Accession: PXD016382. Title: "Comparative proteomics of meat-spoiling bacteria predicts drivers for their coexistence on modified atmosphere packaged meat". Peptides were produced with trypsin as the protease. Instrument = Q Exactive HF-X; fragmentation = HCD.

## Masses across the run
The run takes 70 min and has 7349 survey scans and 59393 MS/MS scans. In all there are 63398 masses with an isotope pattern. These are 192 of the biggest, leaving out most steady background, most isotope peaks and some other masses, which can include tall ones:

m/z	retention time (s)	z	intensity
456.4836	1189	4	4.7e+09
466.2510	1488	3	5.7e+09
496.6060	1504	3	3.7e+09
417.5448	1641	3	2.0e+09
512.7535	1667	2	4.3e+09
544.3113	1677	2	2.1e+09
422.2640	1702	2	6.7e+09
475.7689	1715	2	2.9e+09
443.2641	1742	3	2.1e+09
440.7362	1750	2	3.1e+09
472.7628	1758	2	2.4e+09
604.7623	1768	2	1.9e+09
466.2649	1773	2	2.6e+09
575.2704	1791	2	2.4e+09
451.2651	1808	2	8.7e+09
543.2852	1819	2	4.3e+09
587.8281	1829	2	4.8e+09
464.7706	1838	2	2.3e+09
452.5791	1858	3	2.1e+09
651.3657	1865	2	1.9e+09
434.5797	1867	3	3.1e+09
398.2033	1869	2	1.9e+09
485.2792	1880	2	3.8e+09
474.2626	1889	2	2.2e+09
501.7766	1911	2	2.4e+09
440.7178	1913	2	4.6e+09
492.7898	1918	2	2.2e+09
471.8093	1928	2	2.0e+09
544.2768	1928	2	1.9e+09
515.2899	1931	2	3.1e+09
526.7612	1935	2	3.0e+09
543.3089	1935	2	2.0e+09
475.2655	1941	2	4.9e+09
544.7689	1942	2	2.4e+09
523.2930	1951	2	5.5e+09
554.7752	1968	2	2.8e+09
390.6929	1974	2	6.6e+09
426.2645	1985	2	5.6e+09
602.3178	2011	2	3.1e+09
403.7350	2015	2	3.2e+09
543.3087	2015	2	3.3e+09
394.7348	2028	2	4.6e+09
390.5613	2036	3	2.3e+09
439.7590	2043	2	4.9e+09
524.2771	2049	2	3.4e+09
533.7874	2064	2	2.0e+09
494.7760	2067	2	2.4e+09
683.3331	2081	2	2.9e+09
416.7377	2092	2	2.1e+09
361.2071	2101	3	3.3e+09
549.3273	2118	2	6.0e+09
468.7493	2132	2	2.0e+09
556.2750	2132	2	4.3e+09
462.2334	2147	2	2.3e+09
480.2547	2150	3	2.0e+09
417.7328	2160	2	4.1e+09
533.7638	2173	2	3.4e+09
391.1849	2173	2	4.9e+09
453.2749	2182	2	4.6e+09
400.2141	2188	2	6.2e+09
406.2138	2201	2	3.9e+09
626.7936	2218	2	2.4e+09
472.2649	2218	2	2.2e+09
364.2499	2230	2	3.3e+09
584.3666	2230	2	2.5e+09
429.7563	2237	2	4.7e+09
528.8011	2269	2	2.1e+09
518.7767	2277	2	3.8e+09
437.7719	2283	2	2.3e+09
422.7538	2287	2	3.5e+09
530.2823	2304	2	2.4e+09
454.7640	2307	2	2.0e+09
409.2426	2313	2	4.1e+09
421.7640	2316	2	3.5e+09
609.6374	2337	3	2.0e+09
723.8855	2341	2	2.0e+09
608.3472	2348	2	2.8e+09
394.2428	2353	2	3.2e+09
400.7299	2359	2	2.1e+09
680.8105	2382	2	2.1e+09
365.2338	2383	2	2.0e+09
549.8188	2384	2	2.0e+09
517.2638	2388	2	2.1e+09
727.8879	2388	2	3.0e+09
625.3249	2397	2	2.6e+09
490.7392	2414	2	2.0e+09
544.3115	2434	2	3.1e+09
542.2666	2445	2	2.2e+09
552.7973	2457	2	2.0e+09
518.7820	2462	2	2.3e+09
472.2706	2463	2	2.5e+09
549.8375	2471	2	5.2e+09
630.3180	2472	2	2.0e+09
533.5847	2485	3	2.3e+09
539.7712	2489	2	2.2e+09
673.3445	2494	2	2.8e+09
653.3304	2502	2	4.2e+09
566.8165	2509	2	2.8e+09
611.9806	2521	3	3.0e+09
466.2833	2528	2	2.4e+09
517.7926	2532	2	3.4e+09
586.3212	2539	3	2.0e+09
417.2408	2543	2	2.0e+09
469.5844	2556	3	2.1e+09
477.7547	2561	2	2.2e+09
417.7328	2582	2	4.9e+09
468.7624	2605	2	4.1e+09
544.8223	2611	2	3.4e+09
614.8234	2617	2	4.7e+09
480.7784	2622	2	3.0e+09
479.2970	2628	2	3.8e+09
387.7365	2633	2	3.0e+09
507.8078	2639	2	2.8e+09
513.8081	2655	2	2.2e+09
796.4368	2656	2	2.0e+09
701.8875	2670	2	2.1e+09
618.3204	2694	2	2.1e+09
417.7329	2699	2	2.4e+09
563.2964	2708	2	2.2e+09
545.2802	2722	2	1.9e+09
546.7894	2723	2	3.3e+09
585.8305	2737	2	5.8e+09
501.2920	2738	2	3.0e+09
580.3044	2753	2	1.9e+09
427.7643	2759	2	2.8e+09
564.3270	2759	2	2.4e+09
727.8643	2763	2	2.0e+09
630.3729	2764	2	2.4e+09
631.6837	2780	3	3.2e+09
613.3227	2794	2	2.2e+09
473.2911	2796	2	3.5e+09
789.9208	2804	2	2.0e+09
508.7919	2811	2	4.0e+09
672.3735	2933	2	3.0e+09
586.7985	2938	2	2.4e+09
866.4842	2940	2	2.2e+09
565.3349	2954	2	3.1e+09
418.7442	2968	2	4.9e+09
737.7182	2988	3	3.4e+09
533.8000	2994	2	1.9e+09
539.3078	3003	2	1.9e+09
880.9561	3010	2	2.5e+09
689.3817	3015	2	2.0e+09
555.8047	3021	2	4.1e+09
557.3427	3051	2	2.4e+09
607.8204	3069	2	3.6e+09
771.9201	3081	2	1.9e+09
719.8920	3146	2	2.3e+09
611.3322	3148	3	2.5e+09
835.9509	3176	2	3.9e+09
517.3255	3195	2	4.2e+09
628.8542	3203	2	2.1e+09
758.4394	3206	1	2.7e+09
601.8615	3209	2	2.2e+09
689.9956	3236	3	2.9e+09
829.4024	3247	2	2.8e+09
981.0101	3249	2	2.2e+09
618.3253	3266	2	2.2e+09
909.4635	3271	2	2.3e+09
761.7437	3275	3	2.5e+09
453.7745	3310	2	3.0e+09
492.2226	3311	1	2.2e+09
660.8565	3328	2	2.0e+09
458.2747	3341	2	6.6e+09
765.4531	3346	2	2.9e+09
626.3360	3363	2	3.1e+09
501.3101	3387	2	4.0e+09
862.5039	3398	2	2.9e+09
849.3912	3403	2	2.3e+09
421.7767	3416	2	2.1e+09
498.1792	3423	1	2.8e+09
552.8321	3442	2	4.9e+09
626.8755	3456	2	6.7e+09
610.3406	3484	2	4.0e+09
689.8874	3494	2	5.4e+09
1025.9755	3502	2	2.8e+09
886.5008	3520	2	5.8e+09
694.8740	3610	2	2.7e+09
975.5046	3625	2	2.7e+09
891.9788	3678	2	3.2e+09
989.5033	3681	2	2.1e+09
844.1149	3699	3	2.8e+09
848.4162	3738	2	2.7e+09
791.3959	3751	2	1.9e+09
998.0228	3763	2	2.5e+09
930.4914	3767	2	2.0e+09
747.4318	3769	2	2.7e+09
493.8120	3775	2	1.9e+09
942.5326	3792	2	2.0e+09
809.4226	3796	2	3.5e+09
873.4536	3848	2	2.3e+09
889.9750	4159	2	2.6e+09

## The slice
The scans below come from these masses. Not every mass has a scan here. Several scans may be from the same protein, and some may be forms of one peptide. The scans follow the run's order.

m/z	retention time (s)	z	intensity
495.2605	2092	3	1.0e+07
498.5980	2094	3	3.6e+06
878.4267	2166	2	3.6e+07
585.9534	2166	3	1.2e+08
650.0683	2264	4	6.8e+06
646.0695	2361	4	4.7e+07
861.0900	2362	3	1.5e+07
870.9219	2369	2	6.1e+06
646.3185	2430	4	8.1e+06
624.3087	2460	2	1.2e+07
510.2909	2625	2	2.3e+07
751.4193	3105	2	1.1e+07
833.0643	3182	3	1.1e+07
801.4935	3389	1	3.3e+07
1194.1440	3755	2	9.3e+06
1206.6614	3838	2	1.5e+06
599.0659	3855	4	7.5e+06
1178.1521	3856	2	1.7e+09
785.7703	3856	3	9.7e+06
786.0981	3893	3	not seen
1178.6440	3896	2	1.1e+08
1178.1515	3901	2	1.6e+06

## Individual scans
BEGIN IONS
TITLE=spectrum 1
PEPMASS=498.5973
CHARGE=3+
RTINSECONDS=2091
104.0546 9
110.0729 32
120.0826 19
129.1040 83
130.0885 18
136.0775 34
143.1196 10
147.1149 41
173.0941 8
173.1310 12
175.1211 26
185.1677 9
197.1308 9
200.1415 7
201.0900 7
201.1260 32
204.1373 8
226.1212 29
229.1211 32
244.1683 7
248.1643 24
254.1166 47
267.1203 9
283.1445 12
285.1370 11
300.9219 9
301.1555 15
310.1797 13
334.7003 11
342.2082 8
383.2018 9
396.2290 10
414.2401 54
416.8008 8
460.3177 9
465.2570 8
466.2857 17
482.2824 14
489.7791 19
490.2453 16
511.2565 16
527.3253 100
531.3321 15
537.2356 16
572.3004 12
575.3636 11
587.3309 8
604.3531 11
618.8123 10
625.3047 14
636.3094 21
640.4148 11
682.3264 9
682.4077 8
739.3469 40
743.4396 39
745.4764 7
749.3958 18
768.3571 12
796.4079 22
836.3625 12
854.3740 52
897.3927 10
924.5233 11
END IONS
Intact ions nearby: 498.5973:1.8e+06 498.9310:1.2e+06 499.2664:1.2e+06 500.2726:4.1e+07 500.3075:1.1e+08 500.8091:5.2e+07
Matched peaks: {"147.1149": "y1", "310.1797": "y2", "511.2565": "y4", "625.3047": "y5", "682.3264": "y6", "739.3469": "y7", "854.3740": "y8", "301.1555": "b3", "414.2401": "b4", "527.3253": "b5", "640.4148": "b6", "129.1040": "y1-H2O", "130.0885": "y1-NH3", "836.3625": "y8-H2O", "283.1445": "b3-H2O", "396.2290": "b4-H2O", "342.2082": "internal DII", "136.0775": "imm. Y"}
Top candidate: KGDIIIDGGNSNYK (99%)
From: 6-phosphogluconate dehydrogenase, decarboxylating (gnd, A0A9Q3XT22)

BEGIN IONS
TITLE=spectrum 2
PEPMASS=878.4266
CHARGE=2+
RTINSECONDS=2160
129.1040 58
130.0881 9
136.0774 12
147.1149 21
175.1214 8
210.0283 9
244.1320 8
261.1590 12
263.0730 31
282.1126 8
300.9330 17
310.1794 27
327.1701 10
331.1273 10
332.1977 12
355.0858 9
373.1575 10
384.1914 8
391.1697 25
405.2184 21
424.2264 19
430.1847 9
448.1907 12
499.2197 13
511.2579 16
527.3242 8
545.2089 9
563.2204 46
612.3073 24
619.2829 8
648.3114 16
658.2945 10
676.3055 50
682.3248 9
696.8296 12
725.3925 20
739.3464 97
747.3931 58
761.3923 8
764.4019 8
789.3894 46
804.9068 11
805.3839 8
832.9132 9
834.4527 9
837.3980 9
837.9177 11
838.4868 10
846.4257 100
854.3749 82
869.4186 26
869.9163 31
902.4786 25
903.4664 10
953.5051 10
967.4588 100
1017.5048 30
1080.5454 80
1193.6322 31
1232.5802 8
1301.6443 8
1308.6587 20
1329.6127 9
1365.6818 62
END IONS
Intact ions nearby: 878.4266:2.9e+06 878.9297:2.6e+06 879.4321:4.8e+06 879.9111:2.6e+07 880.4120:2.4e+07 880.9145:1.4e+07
Relative to scan 1, this peptide measures about 262.07 Da heavier. Recurring here: that scan's y1, y2, y4, y6, y7 and y8. Shifted by that mass: that scan's b3 to 563.2204 (b5 here), b4 to 676.3055 (b6 here), b5 to 789.3894 (b7 here), b6 to 902.4786 (b8 here).
Matched peaks: {"147.1149": "y1", "310.1794": "y2", "424.2264": "y3", "511.2579": "y4", "682.3248": "y6", "739.3464": "y7", "854.3749": "y8", "967.4588": "y9", "1080.5454": "y10", "1193.6322": "y11", "1308.6587": "y12", "1365.6818": "y13", "747.3931": "y14^2", "804.9068": "y15^2", "263.0730": "b2", "391.1697": "b3", "448.1907": "b4", "563.2204": "b5", "676.3055": "b6", "789.3894": "b7", "902.4786": "b8", "1017.5048": "b9", "129.1040": "y1-H2O", "130.0881": "y1-NH3", "327.1701": "b3-CH4SO", "373.1575": "b3-H2O", "384.1914": "b4-CH4SO", "430.1847": "b4-H2O", "499.2197": "b5-CH4SO", "545.2089": "b5-H2O", "612.3073": "b6-CH4SO", "658.2945": "b6-H2O", "725.3925": "b7-CH4SO", "953.5051": "b9-CH4SO", "648.3114": "a6", "761.3923": "a7", "846.4257": "precursor-CH4SO^2", "869.4186": "precursor-H2O^2", "869.9163": "precursor-NH3^2", "244.1320": "internal DK", "136.0774": "imm. Y"}
Top candidate: M[+15.9949]DKGDIIIDGGNSNYK (99%)
From: 6-phosphogluconate dehydrogenase, decarboxylating (gnd, A0A9Q3XT22)

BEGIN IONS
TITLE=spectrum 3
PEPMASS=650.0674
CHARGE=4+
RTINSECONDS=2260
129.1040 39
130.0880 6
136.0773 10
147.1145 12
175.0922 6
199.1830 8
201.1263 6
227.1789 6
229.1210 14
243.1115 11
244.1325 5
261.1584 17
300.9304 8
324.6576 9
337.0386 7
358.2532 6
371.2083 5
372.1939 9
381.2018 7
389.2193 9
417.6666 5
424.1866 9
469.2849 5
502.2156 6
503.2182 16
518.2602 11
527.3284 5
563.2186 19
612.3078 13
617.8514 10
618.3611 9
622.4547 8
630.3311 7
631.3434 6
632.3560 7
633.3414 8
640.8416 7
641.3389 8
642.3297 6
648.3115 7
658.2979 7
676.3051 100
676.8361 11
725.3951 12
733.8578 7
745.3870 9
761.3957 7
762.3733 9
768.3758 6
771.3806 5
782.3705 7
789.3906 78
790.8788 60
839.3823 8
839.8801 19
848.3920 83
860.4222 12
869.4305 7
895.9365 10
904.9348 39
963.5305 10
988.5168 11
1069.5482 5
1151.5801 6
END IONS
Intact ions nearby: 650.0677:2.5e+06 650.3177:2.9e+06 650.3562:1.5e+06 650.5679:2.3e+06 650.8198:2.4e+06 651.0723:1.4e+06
Against scan 2, the neutral mass is about 841.40 Da heavier. Recurring here: that scan's b5, b6, b7 and y1. Shifted by that mass: that scan's y2 to 1151.5801 (y9 here).
Matched peaks: {"147.1145": "y1", "261.1584": "y2", "389.2193": "y3", "518.2602": "y4", "631.3434": "y5", "745.3870": "y6", "860.4222": "y7", "988.5168": "y8", "1151.5801": "y9", "676.8361": "y11^2", "733.8578": "y12^2", "762.3733": "y13^2", "790.8788": "y14^2", "848.3920": "y15^2", "904.9348": "y16^2", "563.2186": "b5", "676.3051": "b6", "789.3906": "b7", "129.1040": "y1-H2O", "130.0880": "y1-NH3", "244.1325": "y2-NH3", "371.2083": "y3-H2O", "372.1939": "y3-NH3", "782.3705": "y14-NH3^2", "839.3823": "y15-H2O^2", "839.8801": "y15-NH3^2", "895.9365": "y16-H2O^2", "612.3078": "b6-CH4SO", "658.2979": "b6-H2O", "725.3951": "b7-CH4SO", "771.3806": "b7-H2O", "648.3115": "a6", "761.3957": "a7", "199.1830": "internal II-CO", "201.1263": "internal DI-CO", "227.1789": "internal II", "229.1210": "internal DI", "243.1115": "internal QN", "136.0773": "imm. Y"}
Top candidate: M[+15.9949]DKGDIIIDGGNSNYKDNLEQNK (99%)
From: 6-phosphogluconate dehydrogenase, decarboxylating (gnd, A0A9Q3XT22)

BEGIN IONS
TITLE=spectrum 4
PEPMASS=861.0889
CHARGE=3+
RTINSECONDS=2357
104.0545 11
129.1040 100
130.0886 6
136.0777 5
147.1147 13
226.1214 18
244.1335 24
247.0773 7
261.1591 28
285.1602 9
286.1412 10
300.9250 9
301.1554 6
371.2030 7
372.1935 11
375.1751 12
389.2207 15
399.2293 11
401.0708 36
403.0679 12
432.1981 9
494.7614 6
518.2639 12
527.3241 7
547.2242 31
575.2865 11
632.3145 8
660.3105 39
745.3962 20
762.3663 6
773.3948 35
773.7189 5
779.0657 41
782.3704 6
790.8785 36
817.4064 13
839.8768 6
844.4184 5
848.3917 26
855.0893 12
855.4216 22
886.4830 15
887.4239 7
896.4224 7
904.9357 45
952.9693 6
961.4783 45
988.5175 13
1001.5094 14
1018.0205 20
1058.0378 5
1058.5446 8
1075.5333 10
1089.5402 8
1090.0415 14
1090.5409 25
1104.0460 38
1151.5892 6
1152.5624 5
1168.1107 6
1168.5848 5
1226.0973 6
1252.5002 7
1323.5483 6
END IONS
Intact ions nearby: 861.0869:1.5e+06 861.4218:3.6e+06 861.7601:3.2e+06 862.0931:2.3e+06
Compared with scan 3, this peptide measures about 16.00 Da lighter. Recurring here: that scan's y4, y6, y8, y9, y13^2, y14^2, y15^2 and y16^2. Moved by the same mass: that scan's b5 to 547.2242, b6 to 660.3105, b7 to 773.3948.
Matched peaks: {"147.1147": "y1", "261.1591": "y2", "389.2207": "y3", "518.2639": "y4", "745.3962": "y6", "988.5175": "y8", "494.7614": "y8^2", "1151.5892": "y9", "762.3663": "y13^2", "790.8785": "y14^2", "848.3917": "y15^2", "904.9357": "y16^2", "961.4783": "y17^2", "1018.0205": "y18^2", "1075.5333": "y19^2", "1104.0460": "y20^2", "779.0657": "y21^3", "817.4064": "y22^3", "247.0773": "b2", "375.1751": "b3", "432.1981": "b4", "547.2242": "b5", "660.3105": "b6", "773.3948": "b7", "886.4830": "b8", "1001.5094": "b9", "129.1040": "y1-H2O", "130.0886": "y1-NH3", "244.1335": "y2-NH3", "372.1935": "y3-NH3", "782.3704": "y14-NH3^2", "839.8768": "y15-NH3^2", "896.4224": "y16-NH3^2", "952.9693": "y17-NH3^2", "632.3145": "a6", "855.0893": "precursor-H2O^3", "855.4216": "precursor-NH3^3", "286.1412": "internal GDI", "301.1554": "internal DKG", "399.2293": "internal GDII", "104.0545": "imm. M", "136.0777": "imm. Y"}
Top candidate: MDKGDIIIDGGNSNYKDNLEQNK (99%)
From: 6-phosphogluconate dehydrogenase, decarboxylating (gnd, A0A9Q3XT22)

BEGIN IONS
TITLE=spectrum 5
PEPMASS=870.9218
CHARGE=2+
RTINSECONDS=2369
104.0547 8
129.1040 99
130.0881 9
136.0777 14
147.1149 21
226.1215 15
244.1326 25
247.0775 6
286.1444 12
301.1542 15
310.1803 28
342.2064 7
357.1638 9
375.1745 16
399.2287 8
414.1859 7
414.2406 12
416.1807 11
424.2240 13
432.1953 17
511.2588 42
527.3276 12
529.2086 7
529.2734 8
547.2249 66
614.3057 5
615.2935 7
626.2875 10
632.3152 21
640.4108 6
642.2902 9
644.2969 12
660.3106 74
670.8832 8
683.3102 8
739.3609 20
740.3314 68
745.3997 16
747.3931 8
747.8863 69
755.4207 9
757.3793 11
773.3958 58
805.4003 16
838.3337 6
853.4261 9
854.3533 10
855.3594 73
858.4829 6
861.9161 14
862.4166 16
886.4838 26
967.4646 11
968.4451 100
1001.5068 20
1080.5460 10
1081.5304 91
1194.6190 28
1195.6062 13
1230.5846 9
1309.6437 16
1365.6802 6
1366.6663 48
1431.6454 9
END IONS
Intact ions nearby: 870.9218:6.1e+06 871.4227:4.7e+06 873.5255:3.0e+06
Against scan 2, the neutral mass is about 15.01 Da lighter. Recurring here: that scan's y1, y2, y3 and y4.
Matched peaks: {"147.1149": "y1", "310.1803": "y2", "424.2240": "y3", "511.2588": "y4", "626.2875": "y5", "683.3102": "y6", "740.3314": "y7", "855.3594": "y8", "968.4451": "y9", "1081.5304": "y10", "1194.6190": "y11", "1309.6437": "y12", "1366.6663": "y13", "747.8863": "y14^2", "805.4003": "y15^2", "247.0775": "b2", "375.1745": "b3", "432.1953": "b4", "547.2249": "b5", "660.3106": "b6", "773.3958": "b7", "886.4838": "b8", "1001.5068": "b9", "1230.5846": "b12", "129.1040": "y1-H2O", "130.0881": "y1-NH3", "838.3337": "y8-NH3", "357.1638": "b3-H2O", "414.1859": "b4-H2O", "632.3152": "a6", "745.3997": "a7", "858.4829": "a8", "861.9161": "precursor-H2O^2", "244.1326": "internal DK", "286.1444": "internal GDI", "301.1542": "internal DKG", "342.2064": "internal DII", "399.2287": "internal GDII", "414.2406": "internal KGDI", "416.1807": "internal DKGD", "104.0547": "imm. M", "136.0777": "imm. Y", "862.4166": "precursor-H2O^2 13C"}
Top candidate: MDKGDIIIDGGN[+0.9840]SNYK (99%)
From: 6-phosphogluconate dehydrogenase, decarboxylating (gnd, A0A9Q3XT22)

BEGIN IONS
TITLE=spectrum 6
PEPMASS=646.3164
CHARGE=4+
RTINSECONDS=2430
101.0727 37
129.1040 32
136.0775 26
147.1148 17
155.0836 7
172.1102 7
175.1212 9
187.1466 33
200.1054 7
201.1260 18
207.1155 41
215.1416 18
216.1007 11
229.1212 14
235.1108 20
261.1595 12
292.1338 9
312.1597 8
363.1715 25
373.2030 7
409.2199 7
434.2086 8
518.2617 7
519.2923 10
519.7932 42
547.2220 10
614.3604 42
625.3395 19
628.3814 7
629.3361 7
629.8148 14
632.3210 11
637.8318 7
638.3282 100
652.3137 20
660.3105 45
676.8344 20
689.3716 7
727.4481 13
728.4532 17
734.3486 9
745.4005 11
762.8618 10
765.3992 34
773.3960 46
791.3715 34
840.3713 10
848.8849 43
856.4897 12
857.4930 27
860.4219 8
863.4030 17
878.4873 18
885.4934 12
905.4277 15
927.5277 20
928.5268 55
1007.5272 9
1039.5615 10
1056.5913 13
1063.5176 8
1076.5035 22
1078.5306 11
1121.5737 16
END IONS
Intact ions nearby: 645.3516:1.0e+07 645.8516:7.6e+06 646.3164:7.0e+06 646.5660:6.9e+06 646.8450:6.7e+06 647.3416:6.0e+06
Against scan 4, the neutral mass is about 0.99 Da heavier. Recurring here: scan 4's b5, b6, b7, y1, y2, y4 and y6. Shifted by that mass, divided by the ion's charge: that scan's y13^2 to 762.8618, y14^2 to 791.3715, y15^2 to 848.8849, y16^2 to 905.4277.
Matched peaks: {"147.1148": "y1", "261.1595": "y2", "518.2617": "y4", "745.4005": "y6", "373.2030": "y6^2", "860.4219": "y7", "676.8344": "y11^2", "734.3486": "y12^2", "762.8618": "y13^2", "791.3715": "y14^2", "848.8849": "y15^2", "905.4277": "y16^2", "547.2220": "b5", "660.3105": "b6", "773.3960": "b7", "129.1040": "y1-H2O", "840.3713": "y15-NH3^2", "101.0727": "imm. Q", "136.0775": "imm. Y"}
Top candidate: MDKGDIIIDGGN[+0.9840]SNYKDNLEQNK (95%)
From: 6-phosphogluconate dehydrogenase, decarboxylating (gnd, A0A9Q3XT22)

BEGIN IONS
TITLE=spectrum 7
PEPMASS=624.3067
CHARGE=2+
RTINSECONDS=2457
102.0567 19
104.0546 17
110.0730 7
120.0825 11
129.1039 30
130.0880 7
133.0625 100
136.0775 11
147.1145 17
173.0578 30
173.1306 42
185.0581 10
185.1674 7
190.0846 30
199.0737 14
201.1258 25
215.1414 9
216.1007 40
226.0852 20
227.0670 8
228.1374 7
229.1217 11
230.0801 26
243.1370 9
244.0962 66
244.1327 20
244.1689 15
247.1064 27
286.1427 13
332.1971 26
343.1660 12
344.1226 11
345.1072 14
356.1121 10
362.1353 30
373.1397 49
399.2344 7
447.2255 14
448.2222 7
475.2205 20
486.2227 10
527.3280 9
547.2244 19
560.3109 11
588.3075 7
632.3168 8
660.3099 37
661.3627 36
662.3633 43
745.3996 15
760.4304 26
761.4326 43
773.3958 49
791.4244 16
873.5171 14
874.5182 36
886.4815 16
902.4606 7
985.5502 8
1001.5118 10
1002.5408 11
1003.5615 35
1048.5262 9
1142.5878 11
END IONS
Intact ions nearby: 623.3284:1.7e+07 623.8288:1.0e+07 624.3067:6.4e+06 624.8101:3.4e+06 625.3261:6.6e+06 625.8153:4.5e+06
Relative to scan 4, this peptide measures about 1333.65 Da lighter. Shared peaks include that scan's b5, b6, b7, b8 and b9.
Matched peaks: {"133.0625": "y1", "190.0846": "y2", "247.1064": "y3", "362.1353": "y4", "475.2205": "y5", "588.3075": "y6", "547.2244": "b5", "660.3099": "b6", "773.3958": "b7", "886.4815": "b8", "1001.5118": "b9", "173.0578": "y2-NH3", "230.0801": "y3-NH3", "344.1226": "y4-H2O", "345.1072": "y4-NH3", "632.3168": "a6", "745.3996": "a7", "286.1427": "internal GDI", "343.1660": "internal IDGG", "104.0546": "imm. M"}
Top candidate: MDKGDIIIDGGN (99%)
From: 6-phosphogluconate dehydrogenase, decarboxylating (gnd, A0A9Q3XT22)

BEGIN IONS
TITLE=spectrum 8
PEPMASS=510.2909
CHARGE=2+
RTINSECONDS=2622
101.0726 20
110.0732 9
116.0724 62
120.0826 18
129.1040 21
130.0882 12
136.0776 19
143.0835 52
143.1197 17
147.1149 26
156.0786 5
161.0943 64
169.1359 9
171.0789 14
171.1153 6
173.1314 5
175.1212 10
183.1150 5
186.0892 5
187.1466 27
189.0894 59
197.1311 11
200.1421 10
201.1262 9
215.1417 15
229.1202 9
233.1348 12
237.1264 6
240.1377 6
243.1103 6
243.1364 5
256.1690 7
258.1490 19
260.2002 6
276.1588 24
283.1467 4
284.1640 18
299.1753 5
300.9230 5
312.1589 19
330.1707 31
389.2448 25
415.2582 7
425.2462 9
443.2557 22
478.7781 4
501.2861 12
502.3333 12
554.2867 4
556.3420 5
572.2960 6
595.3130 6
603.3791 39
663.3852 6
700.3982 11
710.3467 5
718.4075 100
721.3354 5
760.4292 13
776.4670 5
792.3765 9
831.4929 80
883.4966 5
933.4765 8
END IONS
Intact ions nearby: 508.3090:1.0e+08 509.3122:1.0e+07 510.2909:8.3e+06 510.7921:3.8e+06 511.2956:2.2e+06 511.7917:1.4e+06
Matched peaks: {"147.1149": "y1", "276.1588": "y2", "389.2448": "y3", "502.3333": "y4", "603.3791": "y5", "718.4075": "y6", "831.4929": "y7", "189.0894": "b2", "129.1040": "y1-H2O", "130.0882": "y1-NH3", "258.1490": "y2-H2O", "700.3982": "y6-H2O", "171.0789": "b2-H2O", "284.1640": "b3-H2O", "161.0943": "a2", "501.2861": "precursor-H2O^2", "187.1466": "internal TI-CO", "197.1311": "internal TI-H2O", "201.1262": "internal ID-CO", "215.1417": "internal TI", "229.1202": "internal ID", "243.1364": "internal IE", "312.1589": "internal TID-H2O", "330.1707": "internal TID", "443.2557": "internal IDTL"}
Top candidate: STIDTLIEK (99%)
From: 6-phosphogluconate dehydrogenase, decarboxylating (gnd, A0A9Q3XT22)

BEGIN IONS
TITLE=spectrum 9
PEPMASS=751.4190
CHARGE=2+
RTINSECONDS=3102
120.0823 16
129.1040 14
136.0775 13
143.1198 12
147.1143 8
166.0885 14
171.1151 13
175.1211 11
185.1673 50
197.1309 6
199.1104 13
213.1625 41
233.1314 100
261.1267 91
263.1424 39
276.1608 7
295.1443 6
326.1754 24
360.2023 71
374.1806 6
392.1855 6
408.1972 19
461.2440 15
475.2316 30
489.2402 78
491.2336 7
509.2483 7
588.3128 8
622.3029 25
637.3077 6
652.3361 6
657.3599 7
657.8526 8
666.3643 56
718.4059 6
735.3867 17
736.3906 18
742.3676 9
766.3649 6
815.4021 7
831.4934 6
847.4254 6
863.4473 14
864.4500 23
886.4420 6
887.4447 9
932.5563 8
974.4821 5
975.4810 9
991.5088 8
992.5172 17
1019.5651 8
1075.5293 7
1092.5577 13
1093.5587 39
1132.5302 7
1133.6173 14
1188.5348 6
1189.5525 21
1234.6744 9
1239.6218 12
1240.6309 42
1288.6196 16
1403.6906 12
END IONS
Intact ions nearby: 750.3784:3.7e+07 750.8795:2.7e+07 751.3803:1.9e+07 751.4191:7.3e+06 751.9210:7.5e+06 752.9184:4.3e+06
Compared with scan 8, the neutral mass is about 482.26 Da heavier. The peaks in common include that scan's y1, y2, y6 and y7.
Matched peaks: {"147.1143": "y1", "276.1608": "y2", "718.4059": "y6", "831.4934": "y7", "1019.5651": "y9", "1133.6173": "y10", "1234.6744": "y11", "666.3643": "y12^2", "171.1151": "b2", "129.1040": "y1-H2O", "657.3599": "y12-H2O^2", "657.8526": "y12-NH3^2", "143.1198": "a2"}
Top candidate: GIPTNSTIDTLIEK (90%)
From: 6-phosphogluconate dehydrogenase, decarboxylating (gnd, A0A9Q3XT22)

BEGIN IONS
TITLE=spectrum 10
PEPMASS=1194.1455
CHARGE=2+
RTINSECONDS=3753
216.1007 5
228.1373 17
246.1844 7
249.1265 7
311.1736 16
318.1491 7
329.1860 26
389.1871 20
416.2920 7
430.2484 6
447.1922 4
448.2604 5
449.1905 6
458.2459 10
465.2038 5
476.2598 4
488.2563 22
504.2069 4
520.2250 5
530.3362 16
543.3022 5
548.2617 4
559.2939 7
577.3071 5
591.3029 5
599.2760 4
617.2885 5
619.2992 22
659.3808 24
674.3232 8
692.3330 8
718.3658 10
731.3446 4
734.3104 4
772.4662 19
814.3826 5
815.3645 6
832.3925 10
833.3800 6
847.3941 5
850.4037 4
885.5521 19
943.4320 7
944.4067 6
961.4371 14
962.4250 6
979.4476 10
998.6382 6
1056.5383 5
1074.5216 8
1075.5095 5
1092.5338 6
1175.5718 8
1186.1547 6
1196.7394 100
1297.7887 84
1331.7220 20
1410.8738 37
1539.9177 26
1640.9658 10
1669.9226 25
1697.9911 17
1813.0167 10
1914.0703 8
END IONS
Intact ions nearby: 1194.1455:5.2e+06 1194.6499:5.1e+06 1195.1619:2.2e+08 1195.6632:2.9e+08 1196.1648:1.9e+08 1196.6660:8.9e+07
Matched peaks: {"1331.7220": "y12", "1669.9226": "y16", "389.1871": "b3", "488.2563": "b4", "619.2992": "b5", "718.3658": "b6", "591.3029": "a5"}
Top candidate: AVW[+31.9898]VMVPAGIPTNSTIDTLIEK (40%) or none of these (60%)
From: 6-phosphogluconate dehydrogenase, decarboxylating (gnd, A0A9Q3XT22), if the peptide is right

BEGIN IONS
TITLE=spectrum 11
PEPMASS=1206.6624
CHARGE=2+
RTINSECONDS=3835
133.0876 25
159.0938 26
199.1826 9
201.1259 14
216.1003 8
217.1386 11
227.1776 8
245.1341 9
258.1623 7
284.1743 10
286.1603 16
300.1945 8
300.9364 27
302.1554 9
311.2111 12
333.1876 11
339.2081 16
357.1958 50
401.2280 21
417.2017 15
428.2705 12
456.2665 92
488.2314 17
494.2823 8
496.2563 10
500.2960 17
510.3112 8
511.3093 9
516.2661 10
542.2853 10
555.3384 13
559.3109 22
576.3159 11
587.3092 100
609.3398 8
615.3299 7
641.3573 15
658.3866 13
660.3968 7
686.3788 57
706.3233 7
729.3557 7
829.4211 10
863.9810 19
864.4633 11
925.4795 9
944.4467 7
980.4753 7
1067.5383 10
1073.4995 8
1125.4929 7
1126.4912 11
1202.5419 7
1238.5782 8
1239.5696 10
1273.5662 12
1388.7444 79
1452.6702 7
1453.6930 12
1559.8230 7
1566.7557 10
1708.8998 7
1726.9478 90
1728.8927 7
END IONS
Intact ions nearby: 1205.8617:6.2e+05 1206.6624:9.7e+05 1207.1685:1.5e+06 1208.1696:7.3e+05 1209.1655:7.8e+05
Matched peaks: {"660.3968": "y5", "1388.7444": "y12", "1726.9478": "y16", "863.9810": "y16^2", "357.1958": "b3", "456.2665": "b4", "587.3092": "b5", "686.3788": "b6", "428.2705": "a4", "559.3109": "a5", "658.3866": "a6", "199.1826": "internal LI-CO", "216.1003": "internal TN", "227.1776": "internal LI", "258.1623": "internal VW-CO", "286.1603": "internal VW", "339.2081": "internal PAGI", "417.2017": "internal WVM", "159.0938": "imm. W"}
Top candidate: AVWVMVPAGIPTNSTIDTLIE[+57.0215]K (35%) or none of these (65%)
From: 6-phosphogluconate dehydrogenase, decarboxylating (gnd, A0A9Q3XT22), if the peptide is right

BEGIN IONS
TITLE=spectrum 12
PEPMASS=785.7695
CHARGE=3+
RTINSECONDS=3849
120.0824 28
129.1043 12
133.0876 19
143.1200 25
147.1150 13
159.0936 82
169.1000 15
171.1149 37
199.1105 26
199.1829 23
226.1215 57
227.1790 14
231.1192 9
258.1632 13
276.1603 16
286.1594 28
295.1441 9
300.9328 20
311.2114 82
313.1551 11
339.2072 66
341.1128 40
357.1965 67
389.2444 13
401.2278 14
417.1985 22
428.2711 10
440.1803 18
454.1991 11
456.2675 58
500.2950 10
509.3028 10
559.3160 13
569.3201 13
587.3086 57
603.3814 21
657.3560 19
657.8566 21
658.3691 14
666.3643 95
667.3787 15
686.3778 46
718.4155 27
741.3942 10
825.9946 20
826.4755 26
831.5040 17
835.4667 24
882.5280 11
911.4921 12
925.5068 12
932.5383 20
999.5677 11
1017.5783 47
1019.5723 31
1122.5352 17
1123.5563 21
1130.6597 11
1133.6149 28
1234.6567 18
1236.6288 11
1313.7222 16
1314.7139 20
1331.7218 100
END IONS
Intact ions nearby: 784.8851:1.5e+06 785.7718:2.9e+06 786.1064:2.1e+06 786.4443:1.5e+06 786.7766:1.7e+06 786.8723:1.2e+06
Compared with scan 9, the neutral mass is about 853.46 Da heavier. Recurring here: scan 9's y1, y2, y6, y7, y9, y10, y11 and y12^2.
Matched peaks: {"147.1150": "y1", "276.1603": "y2", "389.2444": "y3", "603.3814": "y5", "718.4155": "y6", "831.5040": "y7", "932.5383": "y8", "1019.5723": "y9", "1133.6149": "y10", "1234.6567": "y11", "1331.7218": "y12", "666.3643": "y12^2", "835.4667": "y16^2", "171.1149": "b2", "357.1965": "b3", "456.2675": "b4", "587.3086": "b5", "686.3778": "b6", "911.4921": "b9", "129.1043": "y1-H2O", "1313.7222": "y12-H2O", "1314.7139": "y12-NH3", "657.3560": "y12-H2O^2", "657.8566": "y12-NH3^2", "143.1200": "a2", "428.2711": "a4", "559.3160": "a5", "169.1000": "internal PA", "199.1105": "internal PT", "199.1829": "internal LI-CO", "226.1215": "internal PAG", "227.1790": "internal LI", "231.1192": "internal VM", "258.1632": "internal VW-CO", "286.1594": "internal VW", "295.1441": "internal PTN-H2O", "313.1551": "internal PTN", "339.2072": "internal PAGI", "417.1985": "internal WVM", "159.0936": "imm. W"}
Top candidate: AVWVMVPAGIPTNSTIDTLIEK (99%)
From: 6-phosphogluconate dehydrogenase, decarboxylating (gnd, A0A9Q3XT22)

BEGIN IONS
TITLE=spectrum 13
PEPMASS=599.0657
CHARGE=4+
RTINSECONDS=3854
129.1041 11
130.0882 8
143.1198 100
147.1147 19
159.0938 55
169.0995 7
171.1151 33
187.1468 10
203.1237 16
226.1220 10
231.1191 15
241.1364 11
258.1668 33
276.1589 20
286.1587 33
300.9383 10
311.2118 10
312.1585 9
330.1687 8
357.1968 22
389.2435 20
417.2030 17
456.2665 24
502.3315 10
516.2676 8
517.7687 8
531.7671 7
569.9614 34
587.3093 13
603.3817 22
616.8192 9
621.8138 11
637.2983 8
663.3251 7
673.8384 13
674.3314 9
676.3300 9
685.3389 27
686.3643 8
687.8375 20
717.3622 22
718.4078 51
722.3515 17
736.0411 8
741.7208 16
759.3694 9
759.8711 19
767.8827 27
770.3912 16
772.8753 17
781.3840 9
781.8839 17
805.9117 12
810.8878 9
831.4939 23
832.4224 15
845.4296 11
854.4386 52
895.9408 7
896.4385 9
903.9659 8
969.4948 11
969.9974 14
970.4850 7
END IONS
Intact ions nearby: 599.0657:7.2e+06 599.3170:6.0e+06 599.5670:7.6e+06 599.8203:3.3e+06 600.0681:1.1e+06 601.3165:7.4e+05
Matched peaks: no assignments
Top candidate: unidentified

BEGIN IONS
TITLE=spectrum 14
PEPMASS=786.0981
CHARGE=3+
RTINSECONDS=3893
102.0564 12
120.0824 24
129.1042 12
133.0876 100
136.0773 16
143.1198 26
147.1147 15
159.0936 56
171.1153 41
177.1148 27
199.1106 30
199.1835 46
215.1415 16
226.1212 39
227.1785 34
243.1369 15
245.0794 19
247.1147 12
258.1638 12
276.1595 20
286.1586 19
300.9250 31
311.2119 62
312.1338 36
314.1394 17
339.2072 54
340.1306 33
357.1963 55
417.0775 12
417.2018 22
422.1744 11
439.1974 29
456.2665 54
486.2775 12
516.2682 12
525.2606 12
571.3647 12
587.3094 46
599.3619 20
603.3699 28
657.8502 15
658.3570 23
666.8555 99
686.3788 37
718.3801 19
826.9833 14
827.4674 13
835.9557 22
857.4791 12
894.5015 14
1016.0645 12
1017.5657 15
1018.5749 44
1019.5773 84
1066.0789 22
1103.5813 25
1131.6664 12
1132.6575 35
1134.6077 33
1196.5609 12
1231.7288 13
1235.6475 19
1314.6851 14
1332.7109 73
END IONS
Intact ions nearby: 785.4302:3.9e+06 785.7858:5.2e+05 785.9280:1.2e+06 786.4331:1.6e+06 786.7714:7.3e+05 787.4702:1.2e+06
Against scan 12, the neutral mass is about 0.99 Da heavier. Shared peaks include scan 12's b2, b3, b4, b5, b6, y1, y2 and y9. Shifted by that mass, divided by the ion's charge: that scan's y10 to 1134.6077, y11 to 1235.6475, y12 to 1332.7109, y12^2 to 666.8555, y16^2 to 835.9557.
Matched peaks: {"147.1147": "y1", "276.1595": "y2", "1019.5773": "y9", "1134.6077": "y10", "1235.6475": "y11", "1332.7109": "y12", "666.8555": "y12^2", "835.9557": "y16^2", "171.1153": "b2", "357.1963": "b3", "456.2665": "b4", "587.3094": "b5", "686.3788": "b6", "129.1042": "y1-H2O", "1314.6851": "y12-H2O", "657.8502": "y12-H2O^2", "143.1198": "a2", "199.1106": "internal PT", "199.1835": "internal LI-CO", "215.1415": "internal TI", "226.1212": "internal PAG", "227.1785": "internal LI", "243.1369": "internal IE", "258.1638": "internal VW-CO", "286.1586": "internal VW", "314.1394": "internal PTN[+0.9840]", "339.2072": "internal PAGI", "417.2018": "internal WVM", "516.2682": "internal VWVM", "102.0564": "imm. E", "159.0936": "imm. W", "658.3570": "y12-H2O^2 13C"}
Top candidate: AVWVMVPAGIPTN[+0.9840]STIDTLIEK (99%)
From: 6-phosphogluconate dehydrogenase, decarboxylating (gnd, A0A9Q3XT22)

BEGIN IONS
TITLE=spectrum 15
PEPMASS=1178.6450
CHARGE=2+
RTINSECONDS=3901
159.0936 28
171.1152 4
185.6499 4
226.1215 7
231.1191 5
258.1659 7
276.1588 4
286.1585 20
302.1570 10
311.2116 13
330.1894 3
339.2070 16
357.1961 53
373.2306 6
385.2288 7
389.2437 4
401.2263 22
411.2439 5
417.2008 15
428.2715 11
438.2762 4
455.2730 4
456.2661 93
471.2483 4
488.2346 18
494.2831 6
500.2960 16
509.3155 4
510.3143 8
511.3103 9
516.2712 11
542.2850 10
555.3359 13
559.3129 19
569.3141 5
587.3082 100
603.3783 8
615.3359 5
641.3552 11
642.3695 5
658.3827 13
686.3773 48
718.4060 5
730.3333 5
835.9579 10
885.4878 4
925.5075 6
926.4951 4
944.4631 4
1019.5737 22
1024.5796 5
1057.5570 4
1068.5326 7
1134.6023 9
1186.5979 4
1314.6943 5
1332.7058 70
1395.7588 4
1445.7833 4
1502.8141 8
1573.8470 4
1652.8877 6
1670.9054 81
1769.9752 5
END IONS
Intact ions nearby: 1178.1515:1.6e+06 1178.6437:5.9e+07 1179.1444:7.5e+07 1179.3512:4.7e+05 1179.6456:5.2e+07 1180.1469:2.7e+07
The same neutral mass as scan 14, at another charge and at about the same time. Shared peaks include that scan's b4, b5, b6, y2, y9, y10, y12 and y16^2.
Matched peaks: {"276.1588": "y2", "389.2437": "y3", "603.3783": "y5", "718.4060": "y6", "1019.5737": "y9", "1134.6023": "y10", "1332.7058": "y12", "1445.7833": "y13", "1502.8141": "y14", "1573.8470": "y15", "1670.9054": "y16", "835.9579": "y16^2", "1769.9752": "y17", "885.4878": "y17^2", "171.1152": "b2", "357.1961": "b3", "456.2661": "b4", "587.3082": "b5", "686.3773": "b6", "1024.5796": "b10", "1314.6943": "y12-H2O", "1652.8877": "y16-H2O", "428.2715": "a4", "559.3129": "a5", "658.3827": "a6", "226.1215": "internal PAG", "231.1191": "internal VM", "286.1585": "internal VW", "330.1894": "internal VMV", "339.2070": "internal PAGI", "385.2288": "internal VWV", "417.2008": "internal WVM", "516.2712": "internal VWVM", "159.0936": "imm. W"}
Top candidate: AVWVMVPAGIPTN[+0.9840]STIDTLIEK (99%)
From: 6-phosphogluconate dehydrogenase, decarboxylating (gnd, A0A9Q3XT22)

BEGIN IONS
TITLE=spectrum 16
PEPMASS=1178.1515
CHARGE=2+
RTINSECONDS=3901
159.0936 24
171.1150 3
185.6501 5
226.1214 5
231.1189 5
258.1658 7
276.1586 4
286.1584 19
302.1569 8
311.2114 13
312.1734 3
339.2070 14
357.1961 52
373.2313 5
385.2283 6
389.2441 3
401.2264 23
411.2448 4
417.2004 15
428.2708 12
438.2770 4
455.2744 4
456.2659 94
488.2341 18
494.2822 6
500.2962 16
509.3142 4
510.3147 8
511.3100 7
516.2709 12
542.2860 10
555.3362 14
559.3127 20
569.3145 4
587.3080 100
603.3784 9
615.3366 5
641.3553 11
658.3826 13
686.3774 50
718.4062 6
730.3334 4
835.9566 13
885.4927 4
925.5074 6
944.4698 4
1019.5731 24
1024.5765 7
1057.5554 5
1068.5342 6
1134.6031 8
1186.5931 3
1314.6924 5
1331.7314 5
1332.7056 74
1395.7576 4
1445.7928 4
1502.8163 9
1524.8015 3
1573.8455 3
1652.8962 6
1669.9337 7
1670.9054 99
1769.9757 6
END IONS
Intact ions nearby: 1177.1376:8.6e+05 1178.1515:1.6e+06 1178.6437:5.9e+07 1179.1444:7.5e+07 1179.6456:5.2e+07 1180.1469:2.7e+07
The same neutral mass as scan 12, in a different charge state. The peaks in common include scan 12's b5, b6, y2, y3, y5, y6, y9 and y12.
Matched peaks: {"276.1586": "y2", "389.2441": "y3", "603.3784": "y5", "718.4062": "y6", "1019.5731": "y9", "1331.7314": "y12", "1669.9337": "y16", "171.1150": "b2", "357.1961": "b3", "456.2659": "b4", "587.3080": "b5", "686.3774": "b6", "1024.5765": "b10", "1524.8015": "b15", "1314.6924": "y12-NH3", "1652.8962": "y16-NH3", "428.2708": "a4", "559.3127": "a5", "658.3826": "a6", "226.1214": "internal PAG", "231.1189": "internal VM", "286.1584": "internal VW", "339.2070": "internal PAGI", "385.2283": "internal VWV", "417.2004": "internal WVM", "516.2709": "internal VWVM", "159.0936": "imm. W"}
Top candidate: AVWVMVPAGIPTNSTIDTLIEK (99%)
From: 6-phosphogluconate dehydrogenase, decarboxylating (gnd, A0A9Q3XT22)

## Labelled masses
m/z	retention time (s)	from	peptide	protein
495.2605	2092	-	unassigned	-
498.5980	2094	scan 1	KGDIIIDGGNSNYK	gnd
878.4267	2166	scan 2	M[+15.9949]DKGDIIIDGGNSNYK	gnd
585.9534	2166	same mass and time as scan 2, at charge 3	M[+15.9949]DKGDIIIDGGNSNYK	gnd
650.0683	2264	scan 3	M[+15.9949]DKGDIIIDGGNSNYKDNLEQNK	gnd
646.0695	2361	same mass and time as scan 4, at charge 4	MDKGDIIIDGGNSNYKDNLEQNK	gnd
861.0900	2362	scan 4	MDKGDIIIDGGNSNYKDNLEQNK	gnd
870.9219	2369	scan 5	MDKGDIIIDGGN[+0.9840]SNYK	gnd
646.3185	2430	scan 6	MDKGDIIIDGGN[+0.9840]SNYKDNLEQNK	gnd
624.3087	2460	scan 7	MDKGDIIIDGGN	gnd
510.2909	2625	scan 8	STIDTLIEK	gnd
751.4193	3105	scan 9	GIPTNSTIDTLIEK	gnd
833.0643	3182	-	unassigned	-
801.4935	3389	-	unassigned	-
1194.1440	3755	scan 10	AVW[+31.9898]VMVPAGIPTNSTIDTLIEK (only a guess)	gnd, if the peptide is right
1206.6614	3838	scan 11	AVWVMVPAGIPTNSTIDTLIE[+57.0215]K (only a guess)	gnd, if the peptide is right
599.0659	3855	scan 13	unassigned	-
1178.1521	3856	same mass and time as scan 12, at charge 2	AVWVMVPAGIPTNSTIDTLIEK	gnd
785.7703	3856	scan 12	AVWVMVPAGIPTNSTIDTLIEK	gnd
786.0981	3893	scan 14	AVWVMVPAGIPTN[+0.9840]STIDTLIEK	gnd
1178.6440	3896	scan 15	AVWVMVPAGIPTN[+0.9840]STIDTLIEK	gnd
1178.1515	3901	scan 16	AVWVMVPAGIPTNSTIDTLIEK	gnd

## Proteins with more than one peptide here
- Scans 1, 2, 3, 4, 5, 6, 7, 8, 9, 12, 14, 15 and 16: 7 peptides of 6-phosphogluconate dehydrogenase, decarboxylating (gnd, A0A9Q3XT22). These scans cover residues 64-108 of its 302 residues. Scans 10 and 11 may belong here too.